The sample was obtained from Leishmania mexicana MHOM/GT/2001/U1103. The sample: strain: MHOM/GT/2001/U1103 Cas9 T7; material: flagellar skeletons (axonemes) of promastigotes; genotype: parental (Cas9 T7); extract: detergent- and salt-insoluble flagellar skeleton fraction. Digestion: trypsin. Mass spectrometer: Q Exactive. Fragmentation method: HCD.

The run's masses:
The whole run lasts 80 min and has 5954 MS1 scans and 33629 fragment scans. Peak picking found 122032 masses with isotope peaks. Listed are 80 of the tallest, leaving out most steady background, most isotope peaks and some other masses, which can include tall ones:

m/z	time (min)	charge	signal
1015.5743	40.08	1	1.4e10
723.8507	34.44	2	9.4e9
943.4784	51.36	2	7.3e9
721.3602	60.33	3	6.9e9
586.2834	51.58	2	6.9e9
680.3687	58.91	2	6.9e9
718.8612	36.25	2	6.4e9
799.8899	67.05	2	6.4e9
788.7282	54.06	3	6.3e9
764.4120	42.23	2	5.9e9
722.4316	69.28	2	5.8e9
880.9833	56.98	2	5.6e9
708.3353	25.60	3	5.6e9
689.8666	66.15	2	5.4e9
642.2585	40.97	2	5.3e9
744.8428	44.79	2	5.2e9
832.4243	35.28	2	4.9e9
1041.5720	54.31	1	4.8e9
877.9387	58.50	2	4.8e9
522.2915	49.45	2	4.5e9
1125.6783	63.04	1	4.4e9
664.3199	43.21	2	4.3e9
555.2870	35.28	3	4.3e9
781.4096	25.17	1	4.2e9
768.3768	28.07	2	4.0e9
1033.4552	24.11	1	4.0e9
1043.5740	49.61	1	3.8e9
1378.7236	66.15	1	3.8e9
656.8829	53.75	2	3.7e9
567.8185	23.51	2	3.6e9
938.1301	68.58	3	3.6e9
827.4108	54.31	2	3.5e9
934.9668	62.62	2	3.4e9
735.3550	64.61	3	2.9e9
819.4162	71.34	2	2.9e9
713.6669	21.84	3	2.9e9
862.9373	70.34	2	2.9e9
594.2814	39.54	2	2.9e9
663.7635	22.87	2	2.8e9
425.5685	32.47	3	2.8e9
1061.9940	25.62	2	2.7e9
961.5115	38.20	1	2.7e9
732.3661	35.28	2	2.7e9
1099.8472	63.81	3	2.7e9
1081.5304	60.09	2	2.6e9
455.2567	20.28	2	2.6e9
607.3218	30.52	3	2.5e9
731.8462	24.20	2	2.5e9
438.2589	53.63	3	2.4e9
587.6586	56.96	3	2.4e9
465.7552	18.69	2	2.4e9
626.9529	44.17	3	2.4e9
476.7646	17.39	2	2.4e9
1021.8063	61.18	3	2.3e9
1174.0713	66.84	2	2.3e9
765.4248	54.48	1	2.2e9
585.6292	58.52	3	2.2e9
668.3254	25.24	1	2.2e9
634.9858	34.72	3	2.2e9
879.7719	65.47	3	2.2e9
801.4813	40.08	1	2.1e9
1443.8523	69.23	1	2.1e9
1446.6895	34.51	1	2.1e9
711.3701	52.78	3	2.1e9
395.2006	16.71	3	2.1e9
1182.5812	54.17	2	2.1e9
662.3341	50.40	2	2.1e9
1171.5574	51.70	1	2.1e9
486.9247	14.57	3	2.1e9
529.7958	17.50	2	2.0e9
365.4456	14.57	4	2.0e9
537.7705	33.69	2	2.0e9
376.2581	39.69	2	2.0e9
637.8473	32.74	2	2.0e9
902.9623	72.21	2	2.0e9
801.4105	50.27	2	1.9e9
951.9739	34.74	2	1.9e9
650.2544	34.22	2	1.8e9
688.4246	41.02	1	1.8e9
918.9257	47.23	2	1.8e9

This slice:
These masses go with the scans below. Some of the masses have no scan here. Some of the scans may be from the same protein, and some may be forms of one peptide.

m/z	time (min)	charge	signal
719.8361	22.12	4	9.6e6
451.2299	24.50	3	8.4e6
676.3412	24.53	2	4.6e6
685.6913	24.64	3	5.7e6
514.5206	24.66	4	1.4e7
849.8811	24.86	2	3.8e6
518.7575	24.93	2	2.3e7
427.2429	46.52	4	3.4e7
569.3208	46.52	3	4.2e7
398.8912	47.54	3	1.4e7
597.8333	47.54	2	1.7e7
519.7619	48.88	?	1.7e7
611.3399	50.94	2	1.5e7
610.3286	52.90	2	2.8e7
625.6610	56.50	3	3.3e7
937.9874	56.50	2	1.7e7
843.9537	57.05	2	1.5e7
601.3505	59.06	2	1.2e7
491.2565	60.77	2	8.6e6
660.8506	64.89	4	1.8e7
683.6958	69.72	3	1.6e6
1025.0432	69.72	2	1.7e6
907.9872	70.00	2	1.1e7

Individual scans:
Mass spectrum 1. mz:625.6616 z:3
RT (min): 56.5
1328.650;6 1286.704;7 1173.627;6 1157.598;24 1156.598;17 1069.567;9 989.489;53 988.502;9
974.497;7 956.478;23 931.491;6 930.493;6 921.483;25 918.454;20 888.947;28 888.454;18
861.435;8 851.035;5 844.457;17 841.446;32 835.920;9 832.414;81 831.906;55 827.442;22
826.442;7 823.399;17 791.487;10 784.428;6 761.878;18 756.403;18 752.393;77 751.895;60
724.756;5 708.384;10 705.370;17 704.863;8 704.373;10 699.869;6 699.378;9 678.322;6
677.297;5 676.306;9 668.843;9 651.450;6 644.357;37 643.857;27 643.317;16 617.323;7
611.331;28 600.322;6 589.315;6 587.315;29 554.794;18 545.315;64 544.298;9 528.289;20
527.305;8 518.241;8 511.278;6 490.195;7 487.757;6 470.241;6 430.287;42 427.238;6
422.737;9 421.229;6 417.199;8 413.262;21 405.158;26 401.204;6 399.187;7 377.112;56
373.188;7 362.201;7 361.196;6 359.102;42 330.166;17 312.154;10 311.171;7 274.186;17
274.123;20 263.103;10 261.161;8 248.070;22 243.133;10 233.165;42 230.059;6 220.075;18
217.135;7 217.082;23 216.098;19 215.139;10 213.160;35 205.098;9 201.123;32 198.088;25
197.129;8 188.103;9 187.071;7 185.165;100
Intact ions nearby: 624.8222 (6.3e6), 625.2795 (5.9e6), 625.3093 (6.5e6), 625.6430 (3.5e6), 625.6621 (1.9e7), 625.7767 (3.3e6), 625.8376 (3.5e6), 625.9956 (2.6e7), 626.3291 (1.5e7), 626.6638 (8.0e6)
Marked peaks: y3 +VRR 430.29, y4 +D 545.32, y7 +ALD 844.46, y7(2+) 422.74, y10 +SLE 1173.63, y10(2+) 587.32, y11 +L 1286.70, y11(2+) 643.86, y12(2+) +E 708.38, y13(2+) +S 751.90, y14(2+) +C(+57.02) 831.91, y15(2+) +L 888.45, b2 +VL 213.16, b3 +C(+57.02) 373.19, y3-17 413.26, y4-18 527.31, y4-17 528.29, y5-17 643.32, y6-17 756.40, y7-18 826.44, y7-17 827.44, y8-17 956.48, y9-17 1069.57, y10-17 1156.60, y12-18(2+) 699.38, y12-17(2+) 699.87, y14-17(2+) 823.40, a2 185.17, int(SEL-18) 312.15, int(SEL) 330.17, int(C(+57.02)SE-18) 359.10, int(C(+57.02)SE) 377.11, int(SLEA) 401.20, int(SELS) 417.20, int(LC(+57.02)SE) 490.20, y11(2+) M+1 644.36, y13(2+) M+1 752.39, y14(2+) M+1 832.41, y10-17 M+1 1157.60
Match: VLC(+57.02)SELSLEALDDVRR [99%]
Protein: U2A'/phosphoprotein 32 family A C-terminal domain-containing protein (LMXM_34_3310, E9B6L0)

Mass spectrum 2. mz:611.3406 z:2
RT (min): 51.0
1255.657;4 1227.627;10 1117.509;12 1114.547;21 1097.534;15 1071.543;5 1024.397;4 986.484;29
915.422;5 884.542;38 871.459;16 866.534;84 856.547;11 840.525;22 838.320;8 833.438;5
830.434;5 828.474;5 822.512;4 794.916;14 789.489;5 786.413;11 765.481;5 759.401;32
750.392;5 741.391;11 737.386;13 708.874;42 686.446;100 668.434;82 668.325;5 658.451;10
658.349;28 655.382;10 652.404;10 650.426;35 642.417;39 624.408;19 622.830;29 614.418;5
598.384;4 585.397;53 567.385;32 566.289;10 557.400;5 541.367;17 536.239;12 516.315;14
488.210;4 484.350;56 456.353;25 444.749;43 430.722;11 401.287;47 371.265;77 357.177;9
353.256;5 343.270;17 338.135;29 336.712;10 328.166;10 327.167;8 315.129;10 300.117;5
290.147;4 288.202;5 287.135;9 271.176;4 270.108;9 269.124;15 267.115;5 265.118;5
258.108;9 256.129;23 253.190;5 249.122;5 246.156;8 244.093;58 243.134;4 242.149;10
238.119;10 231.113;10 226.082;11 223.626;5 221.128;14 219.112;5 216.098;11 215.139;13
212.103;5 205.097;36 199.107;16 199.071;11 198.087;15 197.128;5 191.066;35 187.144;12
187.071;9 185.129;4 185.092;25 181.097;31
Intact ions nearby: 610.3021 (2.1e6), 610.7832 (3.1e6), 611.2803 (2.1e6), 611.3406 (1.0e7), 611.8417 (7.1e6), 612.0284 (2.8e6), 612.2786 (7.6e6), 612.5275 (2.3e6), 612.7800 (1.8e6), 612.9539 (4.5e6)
Marked peaks: no assignments
Match: no reliable match

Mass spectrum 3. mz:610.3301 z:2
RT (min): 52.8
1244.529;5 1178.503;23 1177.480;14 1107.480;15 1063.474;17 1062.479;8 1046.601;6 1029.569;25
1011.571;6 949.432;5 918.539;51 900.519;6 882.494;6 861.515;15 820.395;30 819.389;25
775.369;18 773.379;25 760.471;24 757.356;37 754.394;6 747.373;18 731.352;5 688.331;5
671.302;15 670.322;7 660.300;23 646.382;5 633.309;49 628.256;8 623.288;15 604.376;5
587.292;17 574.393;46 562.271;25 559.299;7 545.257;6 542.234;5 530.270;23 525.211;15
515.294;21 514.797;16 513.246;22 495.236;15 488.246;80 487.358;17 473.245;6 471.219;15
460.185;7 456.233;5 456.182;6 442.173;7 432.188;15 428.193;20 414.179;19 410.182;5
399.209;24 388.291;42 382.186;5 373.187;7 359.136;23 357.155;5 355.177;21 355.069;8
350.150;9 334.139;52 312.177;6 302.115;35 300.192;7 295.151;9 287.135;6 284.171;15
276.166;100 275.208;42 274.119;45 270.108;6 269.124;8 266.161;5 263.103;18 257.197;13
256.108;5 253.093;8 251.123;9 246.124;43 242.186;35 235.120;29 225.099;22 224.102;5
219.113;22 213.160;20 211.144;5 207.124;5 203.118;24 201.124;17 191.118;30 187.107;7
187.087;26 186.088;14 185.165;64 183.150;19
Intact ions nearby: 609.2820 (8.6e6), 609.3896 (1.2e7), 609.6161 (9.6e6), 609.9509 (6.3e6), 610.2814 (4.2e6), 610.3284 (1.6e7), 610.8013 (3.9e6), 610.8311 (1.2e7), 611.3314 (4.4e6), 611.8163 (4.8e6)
Marked peaks: y2 +KK 275.21, y3 +L 388.29, y4 +V 487.36, y5 +S 574.39, y6 +W 760.47, y7 +T 861.52, y8 +G 918.54, y9 +Q 1046.60, b2 +(+42.01)-MQ 302.12, b3 +G 359.14, b4 +T 460.19, y2-18 257.20, y8-18 900.52, y9-17 1029.57, y9-18(2+) 514.80, y9-17(2+) 515.29, b4-18 442.17, b5-18 628.26, a2 274.12, a4 432.19, int(QGT-18) 269.12, int(QGT) 287.14, int(SVL) 300.19, int(WSV-18) 355.18, int(WSV) 373.19
Match: (+42.01)-MQGTWSVLKK [99%]
Protein: Letm1 RBD domain-containing protein (LMXM_21_1555, E9AVE2)
Probable co-eluting peptide: RSGTAGGTSIPLPHDFMDDLSHK (4+, m/z 610.55): y2 284.17, b5 473.25, b6 530.27, b7 587.29, b8 688.33, b9 775.37, y9 1107.48, y10 1244.53

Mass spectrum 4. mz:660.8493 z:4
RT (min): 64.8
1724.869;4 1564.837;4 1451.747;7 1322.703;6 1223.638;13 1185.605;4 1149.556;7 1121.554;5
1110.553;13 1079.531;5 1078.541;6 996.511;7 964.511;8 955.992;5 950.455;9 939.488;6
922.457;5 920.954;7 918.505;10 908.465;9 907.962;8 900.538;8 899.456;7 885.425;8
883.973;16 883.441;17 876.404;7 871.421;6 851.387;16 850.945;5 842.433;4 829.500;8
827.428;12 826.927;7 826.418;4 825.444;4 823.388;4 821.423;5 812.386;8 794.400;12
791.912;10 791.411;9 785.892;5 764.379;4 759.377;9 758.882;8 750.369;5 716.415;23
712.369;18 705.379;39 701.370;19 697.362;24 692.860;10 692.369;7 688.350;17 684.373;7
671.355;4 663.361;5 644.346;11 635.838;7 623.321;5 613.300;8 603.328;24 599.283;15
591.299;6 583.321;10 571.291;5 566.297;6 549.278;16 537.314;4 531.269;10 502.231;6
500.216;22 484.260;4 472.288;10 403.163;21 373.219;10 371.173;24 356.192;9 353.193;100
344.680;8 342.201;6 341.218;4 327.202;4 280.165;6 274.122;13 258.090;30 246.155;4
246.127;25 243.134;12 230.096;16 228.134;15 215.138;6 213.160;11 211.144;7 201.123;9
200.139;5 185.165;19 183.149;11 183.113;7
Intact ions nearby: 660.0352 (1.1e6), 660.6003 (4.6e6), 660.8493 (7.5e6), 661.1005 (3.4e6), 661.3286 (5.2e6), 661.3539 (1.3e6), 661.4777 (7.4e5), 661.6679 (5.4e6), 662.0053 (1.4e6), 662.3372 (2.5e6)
Marked peaks: y5 705.38, y5(2+) 353.19, y10(2+) 644.35, y11(2+) +N 701.37, y12(2+) +D 758.88, y13(2+) +A 794.40, y14(2+) +L 850.95, y15(2+) +N 907.96, y16(2+) +L 964.51, b2 +LP 211.14, b3 +C(+57.02) 371.17, b4 +L 484.26, b5 +E 613.30, b6 +V 712.37, b7 +L 825.44, b8 +N 939.49, y4-17 591.30, y5-17 688.35, y5-17(2+) 344.68, y10-17(2+) 635.84, y11-18(2+) 692.37, y11-17(2+) 692.86, y12-17(2+) 750.37, y13-17(2+) 785.89, y14-17(2+) 842.43, y15-17(2+) 899.46, y16-17(2+) 955.99, a2 183.15, a6 684.37, int(VLN) 327.20, int(LNL) 341.22, int(LEV) 342.20, int(C(+57.02)LE) 403.16, int(PC(+57.02)LE) 500.22, int(C(+57.02)LEV) 502.23, int(PNYR) 531.27, int(PITRD) 583.32, int(PC(+57.02)LEV) 599.28, y12(2+) M+1 759.38, y15(2+) M+1 908.47
Match: LPC(+57.02)LEVLNLADNPITRDPNYRR as its M+1 isotope [99%]
Protein: U2A'/phosphoprotein 32 family A C-terminal domain-containing protein (LMXM_34_3310, E9B6L0)

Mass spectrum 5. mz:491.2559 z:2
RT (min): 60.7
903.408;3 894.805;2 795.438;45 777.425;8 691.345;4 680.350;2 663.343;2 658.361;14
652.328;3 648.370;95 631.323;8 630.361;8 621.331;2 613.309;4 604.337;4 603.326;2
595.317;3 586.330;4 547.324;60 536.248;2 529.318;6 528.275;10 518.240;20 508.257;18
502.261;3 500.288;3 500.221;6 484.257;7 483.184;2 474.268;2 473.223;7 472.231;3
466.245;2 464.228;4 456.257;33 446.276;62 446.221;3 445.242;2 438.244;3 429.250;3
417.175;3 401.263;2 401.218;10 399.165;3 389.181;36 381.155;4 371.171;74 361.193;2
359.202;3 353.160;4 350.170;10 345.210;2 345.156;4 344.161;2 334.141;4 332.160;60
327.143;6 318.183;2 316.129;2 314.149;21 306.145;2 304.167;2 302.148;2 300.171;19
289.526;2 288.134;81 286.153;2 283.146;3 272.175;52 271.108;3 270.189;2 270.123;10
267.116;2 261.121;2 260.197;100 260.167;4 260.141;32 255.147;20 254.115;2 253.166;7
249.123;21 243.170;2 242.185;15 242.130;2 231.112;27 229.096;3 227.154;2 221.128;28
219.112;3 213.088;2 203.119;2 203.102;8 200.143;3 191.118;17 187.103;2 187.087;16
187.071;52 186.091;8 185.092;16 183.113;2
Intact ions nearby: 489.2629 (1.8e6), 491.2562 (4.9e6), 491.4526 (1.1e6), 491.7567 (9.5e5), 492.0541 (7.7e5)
Marked peaks: y2 +LK 260.20, y3 +W 446.28, y4 +T 547.32, y5 +T 648.37, y6 +F 795.44, b2 +DA 187.07, b3 +F 334.14, y2-18 242.19, y2-17 243.17, y3-17 429.25, y4-18 529.32, y5-18 630.36, y6-18 777.43, b3-18 316.13, b4-18 417.18, a3 306.15, int(FTT-18) 332.16, int(FTT) 350.17, int(TTW-18) 371.17, int(TTW) 389.18, int(TWL) 401.22, int(FTTW) 536.25
Match: DAFTTWLK [99%]
Protein: Letm1 RBD domain-containing protein (LMXM_21_1555, E9AVE2)

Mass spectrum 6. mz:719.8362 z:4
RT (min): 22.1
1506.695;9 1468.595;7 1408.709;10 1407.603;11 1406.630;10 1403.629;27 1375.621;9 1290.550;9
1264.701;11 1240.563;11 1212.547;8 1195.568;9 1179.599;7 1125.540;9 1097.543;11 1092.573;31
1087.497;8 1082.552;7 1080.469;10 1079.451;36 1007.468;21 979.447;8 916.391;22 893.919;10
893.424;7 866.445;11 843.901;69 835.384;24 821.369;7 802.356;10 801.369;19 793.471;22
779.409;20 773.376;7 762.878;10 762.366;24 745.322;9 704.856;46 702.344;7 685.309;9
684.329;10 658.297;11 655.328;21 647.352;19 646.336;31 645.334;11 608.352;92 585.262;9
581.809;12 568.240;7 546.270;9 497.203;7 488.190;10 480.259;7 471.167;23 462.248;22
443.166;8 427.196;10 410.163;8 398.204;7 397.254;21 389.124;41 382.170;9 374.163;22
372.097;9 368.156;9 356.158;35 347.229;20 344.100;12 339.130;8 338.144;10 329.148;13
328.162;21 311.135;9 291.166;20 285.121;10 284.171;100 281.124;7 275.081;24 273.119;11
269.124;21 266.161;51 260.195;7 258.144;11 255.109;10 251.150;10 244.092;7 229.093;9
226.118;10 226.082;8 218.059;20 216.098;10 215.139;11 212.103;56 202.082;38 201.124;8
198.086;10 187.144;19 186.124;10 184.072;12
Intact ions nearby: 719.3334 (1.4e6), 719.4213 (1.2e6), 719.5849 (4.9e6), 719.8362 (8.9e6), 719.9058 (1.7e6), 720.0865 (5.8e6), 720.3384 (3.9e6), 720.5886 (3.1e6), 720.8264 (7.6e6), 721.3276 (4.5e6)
Marked peaks: y2 +HK 284.17, y3 +L 397.25, y5 +PN 608.35, y7 +GN 779.41, y8 +S 866.45, y13 1195.57, y15 +GR 1408.71, y15(2+) 704.86, y16(2+) +N(+0.98) 762.37, y17(2+) +Y 843.90, y18(2+) +V 893.42, y21(2+) +GGN 1007.47, y22(2+) +C(+57.02) 1087.50, b4 374.16, b8 702.34, y2-18 266.16, y16-17 1506.70, y17-17(2+) 835.38, b3-18 269.12, b4-18 356.16, b5-18 427.20, b7-18 585.26, b8-18 684.33, b8-17 685.31, int(GGS-18) 184.07, int(SGA-18) 198.09, int(GGS) 202.08, int(SGA) 216.10, int(GGN) 229.09, int(NSA-18) 255.11, int(TGV) 258.14, int(NSA) 273.12, int(C(+57.02)GG) 275.08, int(GGNV) 328.16, int(C(+57.02)GGN) 389.12, int(PNLH) 462.25, y18(2+) M+1 893.92
Match: ATNSATGVC(+57.02)GGNVYN(+0.98)GRGGSGASGNPNLHK as its M+1 isotope [90%]
Protein: U2A'/phosphoprotein 32 family A C-terminal domain-containing protein (LMXM_34_3310, E9B6L0)

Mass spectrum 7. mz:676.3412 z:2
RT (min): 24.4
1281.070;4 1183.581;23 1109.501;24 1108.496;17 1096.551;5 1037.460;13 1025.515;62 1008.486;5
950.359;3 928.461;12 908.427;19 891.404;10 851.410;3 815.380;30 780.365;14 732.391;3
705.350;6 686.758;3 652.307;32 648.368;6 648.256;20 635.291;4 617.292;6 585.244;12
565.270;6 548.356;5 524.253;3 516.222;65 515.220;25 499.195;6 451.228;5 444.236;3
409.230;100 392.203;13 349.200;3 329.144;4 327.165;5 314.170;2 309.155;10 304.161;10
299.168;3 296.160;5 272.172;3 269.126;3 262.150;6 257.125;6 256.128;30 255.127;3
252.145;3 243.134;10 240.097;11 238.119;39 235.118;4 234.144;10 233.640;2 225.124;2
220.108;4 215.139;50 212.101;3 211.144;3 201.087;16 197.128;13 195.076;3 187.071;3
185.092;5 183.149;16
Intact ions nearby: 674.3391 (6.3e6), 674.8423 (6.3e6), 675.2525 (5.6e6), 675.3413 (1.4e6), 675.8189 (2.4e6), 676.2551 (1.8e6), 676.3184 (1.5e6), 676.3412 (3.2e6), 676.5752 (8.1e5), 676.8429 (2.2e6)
Marked peaks: y3 +PHR 409.23, y4 +D 524.25, y6 +YQ 815.38, y7 +I 928.46, y8 +P 1025.52, y9 +A 1096.55, y10 +S 1183.58, b3 +APS 256.13, b4 +A 327.17, y3-17 392.20, y5-17 635.29, y8-17 1008.49, b3-18 238.12, b4-18 309.16, int(PI-28) 183.15, int(PS) 185.09, int(PI) 211.14, int(PH) 235.12, int(PIYQD) 617.29
Match: APSAPIYQDPHR [99%]
Protein: U2A'/phosphoprotein 32 family A C-terminal domain-containing protein (LMXM_34_3310, E9B6L0)
Probable co-eluting peptide: EIAEQQSNFER (2+, m/z 675.82): b2 243.13, y2 304.16, b3 314.17, y3 451.23, y4 565.27, y5 652.31, y6 780.37, y8 1037.46, y9 1108.50

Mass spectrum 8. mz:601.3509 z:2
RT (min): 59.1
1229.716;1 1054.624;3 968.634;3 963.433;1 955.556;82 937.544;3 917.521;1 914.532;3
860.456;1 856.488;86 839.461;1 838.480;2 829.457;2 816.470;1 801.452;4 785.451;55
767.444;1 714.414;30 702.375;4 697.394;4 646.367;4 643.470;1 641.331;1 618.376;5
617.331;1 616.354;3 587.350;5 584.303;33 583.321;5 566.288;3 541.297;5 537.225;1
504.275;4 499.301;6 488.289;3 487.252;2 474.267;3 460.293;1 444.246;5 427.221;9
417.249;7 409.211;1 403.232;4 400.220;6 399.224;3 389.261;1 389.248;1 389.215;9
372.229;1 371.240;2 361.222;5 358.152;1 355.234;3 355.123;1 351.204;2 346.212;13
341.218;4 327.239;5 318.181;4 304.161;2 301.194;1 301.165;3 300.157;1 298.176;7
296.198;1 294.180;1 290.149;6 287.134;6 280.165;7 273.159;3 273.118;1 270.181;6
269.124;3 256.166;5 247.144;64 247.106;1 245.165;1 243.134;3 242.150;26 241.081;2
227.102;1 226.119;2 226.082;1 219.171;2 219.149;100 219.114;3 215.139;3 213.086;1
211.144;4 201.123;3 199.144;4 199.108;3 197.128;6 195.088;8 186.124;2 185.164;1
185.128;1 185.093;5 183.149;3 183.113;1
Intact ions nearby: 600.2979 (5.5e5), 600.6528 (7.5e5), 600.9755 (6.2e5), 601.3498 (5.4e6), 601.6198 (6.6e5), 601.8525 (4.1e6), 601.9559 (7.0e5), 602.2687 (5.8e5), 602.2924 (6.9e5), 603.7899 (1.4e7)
Marked peaks: y2 +ER 304.16, y4 +SL 504.28, y5(2+) +P 301.17, y6 +I 714.41, y8 +AA 856.49, y9 +V 955.56, y10 +V 1054.62, b2 +FV 247.14, b3 +V 346.21, b4 +A 417.25, b5 +A 488.29, b8 +IPS 785.45, y2-17 287.13, y3-17 400.22, y4-17 487.25, y5-18 583.32, y5-17 584.30, y6-17 697.39, y8-18 838.48, y8-17 839.46, y9-18 937.54, b8-18 767.44, a2 219.15, a5 460.29, int(SL-18) 183.11, int(IP-28) 183.15, int(PS) 185.09, int(AI) 185.13, int(VV) 199.14, int(SL) 201.12, int(IP) 211.14, int(LE-28) 215.14, int(VAA) 242.15, int(LE) 243.13, int(AAI) 256.17, int(VVA) 270.18, int(IPS-18) 280.17, int(IPS) 298.18, int(VVAA) 341.22, int(VAAI) 355.23, int(PSLE) 427.22
Match: FVVAAIPSLER [99%]
Protein: U2A'/phosphoprotein 32 family A C-terminal domain-containing protein (LMXM_34_3310, E9B6L0)

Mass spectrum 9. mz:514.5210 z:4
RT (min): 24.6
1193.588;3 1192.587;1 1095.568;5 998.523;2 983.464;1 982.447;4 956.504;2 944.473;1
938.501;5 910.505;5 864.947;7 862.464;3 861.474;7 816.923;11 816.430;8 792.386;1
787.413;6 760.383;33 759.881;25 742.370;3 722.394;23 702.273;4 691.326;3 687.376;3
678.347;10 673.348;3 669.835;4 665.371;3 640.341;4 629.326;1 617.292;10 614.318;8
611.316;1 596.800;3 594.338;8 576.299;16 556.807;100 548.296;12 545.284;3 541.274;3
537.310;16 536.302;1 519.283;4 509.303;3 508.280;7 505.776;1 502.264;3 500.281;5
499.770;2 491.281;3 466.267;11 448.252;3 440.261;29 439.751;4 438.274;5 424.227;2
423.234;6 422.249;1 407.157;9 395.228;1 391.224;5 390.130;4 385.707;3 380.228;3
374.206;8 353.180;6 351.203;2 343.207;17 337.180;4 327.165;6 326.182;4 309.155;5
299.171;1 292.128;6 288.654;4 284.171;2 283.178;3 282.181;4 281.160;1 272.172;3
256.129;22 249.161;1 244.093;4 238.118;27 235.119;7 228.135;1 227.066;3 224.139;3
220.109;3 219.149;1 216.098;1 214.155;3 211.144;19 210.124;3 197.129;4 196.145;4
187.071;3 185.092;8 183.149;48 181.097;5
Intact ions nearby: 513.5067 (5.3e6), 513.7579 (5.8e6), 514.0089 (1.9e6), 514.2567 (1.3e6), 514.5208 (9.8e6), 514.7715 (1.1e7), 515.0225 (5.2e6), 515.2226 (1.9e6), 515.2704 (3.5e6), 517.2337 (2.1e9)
Marked peaks: y3 +PAR 343.21, y4 +P 440.26, y6 +GP 594.34, y7 +A 665.37, y8 +G 722.39, y9(2+) +R 439.75, y10(2+) +H 508.28, y11(2+) +P 556.81, y12(2+) +D 614.32, y13(2+) +Q 678.35, y15(2+) +IY 816.43, y16(2+) +P 864.95, b3 +APS 256.13, b4 +A 327.17, b5 +P 424.23, b6 +I 537.31, b15(2+) 759.88, y3-17 326.18, y4-18 422.25, y4-17 423.23, y9-17 861.47, y10-17 998.52, y10-17(2+) 499.77, y11-17 1095.57, y11-17(2+) 548.30, y13-17(2+) 669.84, b3-18 238.12, b4-18 309.16, b6-18 519.28, a3 228.14, a4 299.17, int(PI-28) 183.15, int(PS) 185.09, int(PI) 211.14, int(QD-28) 216.10, int(PH) 235.12, int(QD) 244.09, int(API) 282.18, int(YQ) 292.13, int(PSAP) 353.18, int(PIY) 374.21, int(YQD) 407.16, int(PSAPI) 466.27, int(PIYQ) 502.26, int(PHRGAG) 576.30, int(PIYQD) 617.29, int(PSAPIY) 629.33, b15(2+) M+1 760.38
Match: APSAPIYQDPHRGAGPPPAR [99%]
Protein: U2A'/phosphoprotein 32 family A C-terminal domain-containing protein (LMXM_34_3310, E9B6L0)

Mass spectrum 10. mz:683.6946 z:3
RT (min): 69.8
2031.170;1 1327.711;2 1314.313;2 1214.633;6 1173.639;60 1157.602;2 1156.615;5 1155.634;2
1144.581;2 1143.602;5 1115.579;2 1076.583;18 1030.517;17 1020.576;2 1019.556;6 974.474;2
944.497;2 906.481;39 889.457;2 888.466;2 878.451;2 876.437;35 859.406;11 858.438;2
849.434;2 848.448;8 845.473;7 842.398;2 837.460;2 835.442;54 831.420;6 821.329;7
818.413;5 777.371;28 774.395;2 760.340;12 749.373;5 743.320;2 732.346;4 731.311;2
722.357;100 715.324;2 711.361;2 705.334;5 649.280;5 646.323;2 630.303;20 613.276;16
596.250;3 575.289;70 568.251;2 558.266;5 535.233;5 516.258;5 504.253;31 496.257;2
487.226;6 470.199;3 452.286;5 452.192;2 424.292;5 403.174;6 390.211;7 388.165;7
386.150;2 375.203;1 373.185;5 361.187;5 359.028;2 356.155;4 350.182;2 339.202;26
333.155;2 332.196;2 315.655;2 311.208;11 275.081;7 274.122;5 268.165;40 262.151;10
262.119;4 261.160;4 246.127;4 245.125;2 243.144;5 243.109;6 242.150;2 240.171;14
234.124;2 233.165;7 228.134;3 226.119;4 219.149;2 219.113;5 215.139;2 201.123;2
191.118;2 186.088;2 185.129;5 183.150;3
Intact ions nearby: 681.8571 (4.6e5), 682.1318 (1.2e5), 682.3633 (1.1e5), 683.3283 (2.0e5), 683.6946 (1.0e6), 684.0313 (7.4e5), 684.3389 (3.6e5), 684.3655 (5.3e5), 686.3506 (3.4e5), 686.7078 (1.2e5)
Marked peaks: y2 +SR 262.15, y3 +Q 390.21, y4 +N 504.25, y5 +A 575.29, y6 +F 722.36, y7 +L 835.44, y8 +A 906.48, y9 +L 1019.56, y10 +G 1076.58, y11 +P 1173.64, b2 +KN 243.14, b3 +C(+57.02) 403.17, b4 +L 516.26, b5 +N 630.30, b5(2+) 315.66, b6 +F 777.37, b7 +V 876.44, b9 +PG 1030.52, b10 +L 1143.60, b11 +A 1214.63, b12 +L 1327.71, y2-17 245.13, y3-17 373.19, y4-17 487.23, y5-17 558.27, y6-17 705.33, y7-17 818.41, y8-18 888.47, y8-17 889.46, y11-18 1155.63, y11-17 1156.62, b2-17 226.12, b3-17 386.15, b5-17 613.28, b6-17 760.34, b7-18 858.44, b7-17 859.41, a6 749.37, a7 848.45, int(LA) 185.13, int(AN) 186.09, int(FA-28) 191.12, int(FA) 219.11, int(LN) 228.13, int(LF-28) 233.17, int(NF-28) 234.12, int(GLA) 242.15, int(NQ) 243.11, int(C(+57.02)L-28) 246.13, int(LF) 261.16, int(NF) 262.12, int(PGL) 268.17, int(C(+57.02)L) 274.12, int(NC(+57.02)) 275.08, int(ALF) 332.20, int(FAN) 333.16, int(PGLA) 339.20, int(NFV) 361.19, int(LNF) 375.20, int(NC(+57.02)L) 388.17, int(PGLAL) 452.29, int(C(+57.02)LNF) 535.23
Match: KNC(+57.02)LNFVPGLALFANQSR [99%]
Protein: Letm1 RBD domain-containing protein (LMXM_21_1555, E9AVE2)

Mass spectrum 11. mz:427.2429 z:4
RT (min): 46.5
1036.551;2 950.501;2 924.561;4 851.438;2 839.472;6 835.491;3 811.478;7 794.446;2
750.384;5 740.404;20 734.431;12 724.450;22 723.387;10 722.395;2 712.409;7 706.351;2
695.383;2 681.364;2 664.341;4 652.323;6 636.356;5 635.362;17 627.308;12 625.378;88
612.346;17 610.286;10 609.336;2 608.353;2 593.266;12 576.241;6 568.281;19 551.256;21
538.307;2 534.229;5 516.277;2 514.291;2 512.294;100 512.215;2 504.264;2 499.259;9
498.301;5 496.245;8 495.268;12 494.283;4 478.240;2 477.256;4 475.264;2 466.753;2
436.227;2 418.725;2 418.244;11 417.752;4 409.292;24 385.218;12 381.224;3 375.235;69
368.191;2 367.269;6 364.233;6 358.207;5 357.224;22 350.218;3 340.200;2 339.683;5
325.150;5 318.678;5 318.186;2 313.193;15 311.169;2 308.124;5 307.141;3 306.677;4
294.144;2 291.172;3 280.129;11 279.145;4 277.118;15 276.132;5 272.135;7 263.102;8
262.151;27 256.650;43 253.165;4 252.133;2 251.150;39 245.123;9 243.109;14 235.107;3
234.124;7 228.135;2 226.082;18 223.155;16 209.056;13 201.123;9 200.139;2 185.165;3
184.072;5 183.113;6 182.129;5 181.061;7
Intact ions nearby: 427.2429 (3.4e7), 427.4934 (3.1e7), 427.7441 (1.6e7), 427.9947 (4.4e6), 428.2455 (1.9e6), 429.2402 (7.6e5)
Marked peaks: y2 +SR 262.15, y3 +L 375.24, y5 +LH 625.38, y5(2+) 313.19, y6 +V 724.45, b2 +NQ 243.11, b4 +IR 512.29, b4(2+) 256.65, b6 +DI 740.40, y2-17 245.12, y3-18 357.22, y3-17 358.21, y5-17 608.35, y7-18(2+) 417.75, y7-17(2+) 418.24, y8-17(2+) 475.26, b2-17 226.08, b4-18 494.28, b4-17 495.27, b6-18 722.40, b7-18(2+) 418.73, a6 712.41, int(LS-18) 183.11, int(IN-28) 200.14, int(LS) 201.12, int(LH-28) 223.16, int(IN) 228.14, int(LH) 251.15, int(RD) 272.14, int(VLH) 350.22, int(LHL) 364.23, int(IRD) 385.22, int(IRDI) 498.30, int(RDIN) 499.26
Match: NQIRDINQVLHLSR [99%]
Protein: U2A'/phosphoprotein 32 family A C-terminal domain-containing protein (LMXM_34_3310, E9B6L0)

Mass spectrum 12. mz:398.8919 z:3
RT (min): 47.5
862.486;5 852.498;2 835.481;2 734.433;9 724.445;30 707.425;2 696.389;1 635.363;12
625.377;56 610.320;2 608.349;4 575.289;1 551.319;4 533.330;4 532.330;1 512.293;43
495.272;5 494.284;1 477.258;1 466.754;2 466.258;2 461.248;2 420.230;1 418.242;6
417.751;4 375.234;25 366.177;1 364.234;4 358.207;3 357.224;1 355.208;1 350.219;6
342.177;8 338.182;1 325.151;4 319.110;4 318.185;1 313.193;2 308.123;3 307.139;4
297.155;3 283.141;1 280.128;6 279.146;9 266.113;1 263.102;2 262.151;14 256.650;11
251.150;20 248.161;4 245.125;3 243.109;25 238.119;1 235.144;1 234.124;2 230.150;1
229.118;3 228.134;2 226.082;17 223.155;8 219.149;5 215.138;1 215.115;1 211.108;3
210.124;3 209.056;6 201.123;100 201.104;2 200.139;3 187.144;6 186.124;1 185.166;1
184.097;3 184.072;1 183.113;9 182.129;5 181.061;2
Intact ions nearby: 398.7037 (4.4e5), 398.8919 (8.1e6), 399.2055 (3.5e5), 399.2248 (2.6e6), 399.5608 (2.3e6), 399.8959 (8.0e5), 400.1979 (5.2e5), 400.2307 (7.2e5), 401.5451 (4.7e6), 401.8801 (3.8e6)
Compared with scan 11, this peptide measures about 511.29 Da lighter. Shared peaks include that scan's y2, y3, y5, y5(2+) and y6. Moved by the same mass: that scan's b6 to 229.12 (b2 here).
Marked peaks: y2 +SR 262.15, y3 +L 375.23, y4 +H 512.29, y4(2+) 256.65, y5 +L 625.38, y5(2+) 313.19, y6 +V 724.45, y7 +Q 852.50, b2 +DI 229.12, y2-17 245.13, y3-18 357.22, y3-17 358.21, y4-18 494.28, y4-17 495.27, y5-17 608.35, y6-17 707.43, y7-17 835.48, y7-18(2+) 417.75, y7-17(2+) 418.24, b2-18 211.11, b3-18 325.15, a2 201.12, int(IN-28) 200.14, int(NQ-28) 215.12, int(LH-28) 223.16, int(IN) 228.13, int(NQ) 243.11, int(LH) 251.15, int(HLS) 338.18, int(NQV) 342.18, int(VLH) 350.22, int(LHL) 364.23
Match: DINQVLHLSR [99%]
Protein: U2A'/phosphoprotein 32 family A C-terminal domain-containing protein (LMXM_34_3310, E9B6L0)

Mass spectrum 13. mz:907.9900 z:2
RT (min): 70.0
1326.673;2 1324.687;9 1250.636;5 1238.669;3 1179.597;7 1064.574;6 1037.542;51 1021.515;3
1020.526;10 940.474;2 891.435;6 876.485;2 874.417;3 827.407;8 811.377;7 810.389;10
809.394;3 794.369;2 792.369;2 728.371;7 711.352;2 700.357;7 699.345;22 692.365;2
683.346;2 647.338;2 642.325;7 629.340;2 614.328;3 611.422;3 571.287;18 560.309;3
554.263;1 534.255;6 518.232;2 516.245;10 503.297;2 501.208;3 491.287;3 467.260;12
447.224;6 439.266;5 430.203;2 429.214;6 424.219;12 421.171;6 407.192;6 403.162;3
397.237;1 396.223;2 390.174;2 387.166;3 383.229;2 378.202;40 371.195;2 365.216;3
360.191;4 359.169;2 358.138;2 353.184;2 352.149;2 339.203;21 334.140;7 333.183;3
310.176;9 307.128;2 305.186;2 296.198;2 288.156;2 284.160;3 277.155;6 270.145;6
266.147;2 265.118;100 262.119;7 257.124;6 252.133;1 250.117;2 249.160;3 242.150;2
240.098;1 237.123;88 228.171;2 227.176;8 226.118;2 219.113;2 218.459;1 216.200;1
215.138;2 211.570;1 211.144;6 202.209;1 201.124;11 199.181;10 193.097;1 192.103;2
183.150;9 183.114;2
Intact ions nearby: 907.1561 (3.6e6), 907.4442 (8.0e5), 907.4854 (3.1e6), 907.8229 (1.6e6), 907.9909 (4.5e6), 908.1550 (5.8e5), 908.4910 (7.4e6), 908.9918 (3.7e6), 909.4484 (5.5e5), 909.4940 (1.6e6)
Marked peaks: no assignments
Match: no confident match

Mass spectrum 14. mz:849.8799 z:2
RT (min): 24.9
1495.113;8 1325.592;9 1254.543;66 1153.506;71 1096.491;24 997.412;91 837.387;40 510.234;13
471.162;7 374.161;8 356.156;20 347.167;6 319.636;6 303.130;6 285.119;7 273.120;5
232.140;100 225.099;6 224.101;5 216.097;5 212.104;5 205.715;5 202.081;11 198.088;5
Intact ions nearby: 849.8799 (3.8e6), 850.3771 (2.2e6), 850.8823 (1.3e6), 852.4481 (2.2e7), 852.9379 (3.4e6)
Marked peaks: y2 +GR 232.14, y3 +N(+0.98) 347.17, y4 +Y 510.23, y8 837.39, y9 +C(+57.02) 997.41, y10 +V 1096.49, y11 +G 1153.51, y12 +T 1254.54, y13 +A 1325.59, b4 374.16, b4-18 356.16, int(TN-18) 198.09, int(NS) 202.08, int(TN) 216.10, int(NSA) 273.12, int(TNS-18) 285.12, int(TNS) 303.13
Match: ATNSATGVC(+57.02)GGNVYN(+0.98)GR [99%]
Protein: U2A'/phosphoprotein 32 family A C-terminal domain-containing protein (LMXM_34_3310, E9B6L0)

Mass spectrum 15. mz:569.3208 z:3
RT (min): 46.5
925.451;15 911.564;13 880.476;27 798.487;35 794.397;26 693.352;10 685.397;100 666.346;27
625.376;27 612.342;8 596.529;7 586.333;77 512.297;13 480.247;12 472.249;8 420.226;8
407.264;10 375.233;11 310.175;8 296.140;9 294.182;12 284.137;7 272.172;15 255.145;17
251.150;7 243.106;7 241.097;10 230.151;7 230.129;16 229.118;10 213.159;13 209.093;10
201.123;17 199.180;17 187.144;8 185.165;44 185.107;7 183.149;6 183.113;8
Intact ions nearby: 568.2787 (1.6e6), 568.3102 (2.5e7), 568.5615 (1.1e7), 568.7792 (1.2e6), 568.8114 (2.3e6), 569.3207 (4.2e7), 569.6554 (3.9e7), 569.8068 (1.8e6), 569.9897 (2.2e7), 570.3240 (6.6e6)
Same neutral mass as scan 11, in a different charge state and at about the same time. Recurring here: that scan's b2, b4, y3 and y5.
Marked peaks: y3 +LSR 375.23, y5 +LH 625.38, b2 +NQ 243.11, b4 +IR 512.30
Match: NQIRDINQVLHLSR [90%]
Protein: U2A'/phosphoprotein 32 family A C-terminal domain-containing protein (LMXM_34_3310, E9B6L0)

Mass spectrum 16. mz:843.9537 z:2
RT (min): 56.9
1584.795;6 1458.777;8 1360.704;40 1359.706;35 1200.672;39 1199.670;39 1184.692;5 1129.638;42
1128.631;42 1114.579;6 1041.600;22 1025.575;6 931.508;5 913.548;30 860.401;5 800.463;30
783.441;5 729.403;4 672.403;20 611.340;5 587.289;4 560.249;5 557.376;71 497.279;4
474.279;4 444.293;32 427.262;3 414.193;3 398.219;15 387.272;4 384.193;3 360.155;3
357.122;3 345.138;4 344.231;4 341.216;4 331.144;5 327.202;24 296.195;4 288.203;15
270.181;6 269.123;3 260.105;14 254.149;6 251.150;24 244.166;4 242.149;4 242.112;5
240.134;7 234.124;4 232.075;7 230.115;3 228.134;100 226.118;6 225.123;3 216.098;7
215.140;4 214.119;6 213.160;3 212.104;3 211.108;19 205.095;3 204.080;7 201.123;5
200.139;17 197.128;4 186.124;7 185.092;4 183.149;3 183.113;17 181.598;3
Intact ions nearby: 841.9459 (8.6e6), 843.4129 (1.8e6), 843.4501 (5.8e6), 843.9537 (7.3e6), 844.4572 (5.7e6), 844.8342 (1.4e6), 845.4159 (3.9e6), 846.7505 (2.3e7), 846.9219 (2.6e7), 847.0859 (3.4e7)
Marked peaks: y2 +LR 288.20, y3 +V 387.27, y4 +G 444.29, y5 +I 557.38, y6 +D 672.40, y7 +Q 800.46, y8 +I 913.55, y9 +Q 1041.60, y10 +S 1128.63, y11 +A 1199.67, y12 +C(+57.02) 1359.71, y13 +V 1458.78, b2 +LN 228.13, b3 +V 327.20, y4-17 427.26, y7-17 783.44, b2-17 211.11, a2 200.14, int(NV-28) 186.12, int(C(+57.02)A-28) 204.08, int(VL) 213.16, int(NV) 214.12, int(SQ) 216.10, int(C(+57.02)A) 232.08, int(QI) 242.15, int(VC(+57.02)) 260.11, int(IGV) 270.18, int(VC(+57.02)A) 331.14, y10 M+1 1129.64, y11 M+1 1200.67, y12 M+1 1360.70
Match: LNVC(+57.02)ASQIQDIGVLR as its M+1 isotope [99%]
Protein: U2A'/phosphoprotein 32 family A C-terminal domain-containing protein (LMXM_34_3310, E9B6L0)

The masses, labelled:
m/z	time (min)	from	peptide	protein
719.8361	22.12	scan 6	ATNSATGVC(+57.02)GGNVYN(+0.98)GRGGSGASGNPNLHK as its M+1 isotope	U2A'/phosphoprotein 32 family A C-terminal domain-containing protein (E9B6L0)
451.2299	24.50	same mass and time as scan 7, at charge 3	APSAPIYQDPHR	U2A'/phosphoprotein 32 family A C-terminal domain-containing protein (E9B6L0)
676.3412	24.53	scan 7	APSAPIYQDPHR	U2A'/phosphoprotein 32 family A C-terminal domain-containing protein (E9B6L0)
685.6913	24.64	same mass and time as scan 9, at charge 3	APSAPIYQDPHRGAGPPPAR	U2A'/phosphoprotein 32 family A C-terminal domain-containing protein (E9B6L0)
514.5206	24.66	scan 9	APSAPIYQDPHRGAGPPPAR	U2A'/phosphoprotein 32 family A C-terminal domain-containing protein (E9B6L0)
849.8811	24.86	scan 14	ATNSATGVC(+57.02)GGNVYN(+0.98)GR	U2A'/phosphoprotein 32 family A C-terminal domain-containing protein (E9B6L0)
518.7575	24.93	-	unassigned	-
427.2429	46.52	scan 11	NQIRDINQVLHLSR	U2A'/phosphoprotein 32 family A C-terminal domain-containing protein (E9B6L0)
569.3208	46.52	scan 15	NQIRDINQVLHLSR	U2A'/phosphoprotein 32 family A C-terminal domain-containing protein (E9B6L0)
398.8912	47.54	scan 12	DINQVLHLSR	U2A'/phosphoprotein 32 family A C-terminal domain-containing protein (E9B6L0)
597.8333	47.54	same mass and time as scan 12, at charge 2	DINQVLHLSR	U2A'/phosphoprotein 32 family A C-terminal domain-containing protein (E9B6L0)
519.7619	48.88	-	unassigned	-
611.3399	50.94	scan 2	unassigned	-
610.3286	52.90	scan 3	(+42.01)-MQGTWSVLKK	Letm1 RBD domain-containing protein (E9AVE2)
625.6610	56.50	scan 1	VLC(+57.02)SELSLEALDDVRR	U2A'/phosphoprotein 32 family A C-terminal domain-containing protein (E9B6L0)
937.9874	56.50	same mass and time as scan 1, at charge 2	VLC(+57.02)SELSLEALDDVRR	U2A'/phosphoprotein 32 family A C-terminal domain-containing protein (E9B6L0)
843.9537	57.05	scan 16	LNVC(+57.02)ASQIQDIGVLR as its M+1 isotope	U2A'/phosphoprotein 32 family A C-terminal domain-containing protein (E9B6L0)
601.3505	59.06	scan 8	FVVAAIPSLER	U2A'/phosphoprotein 32 family A C-terminal domain-containing protein (E9B6L0)
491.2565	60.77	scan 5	DAFTTWLK	Letm1 RBD domain-containing protein (E9AVE2)
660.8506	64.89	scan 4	LPC(+57.02)LEVLNLADNPITRDPNYRR as its M+1 isotope	U2A'/phosphoprotein 32 family A C-terminal domain-containing protein (E9B6L0)
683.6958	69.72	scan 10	KNC(+57.02)LNFVPGLALFANQSR	Letm1 RBD domain-containing protein (E9AVE2)
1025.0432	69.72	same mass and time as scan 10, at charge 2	KNC(+57.02)LNFVPGLALFANQSR	Letm1 RBD domain-containing protein (E9AVE2)
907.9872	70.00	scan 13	unassigned	-

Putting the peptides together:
- Scans 1, 4, 6, 7, 8, 9, 11, 12, 14, 15 and 16: 10 peptides of U2A'/phosphoprotein 32 family A C-terminal domain-containing protein (LMXM_34_3310, E9B6L0). These scans cover residues 25-39, 74-120, 197-246 and 280-295 of its 303 residues.
- Scans 3, 5 and 10: 3 peptides of Letm1 RBD domain-containing protein (LMXM_21_1555, E9AVE2). These scans cover residues 1-35 of its 395 residues.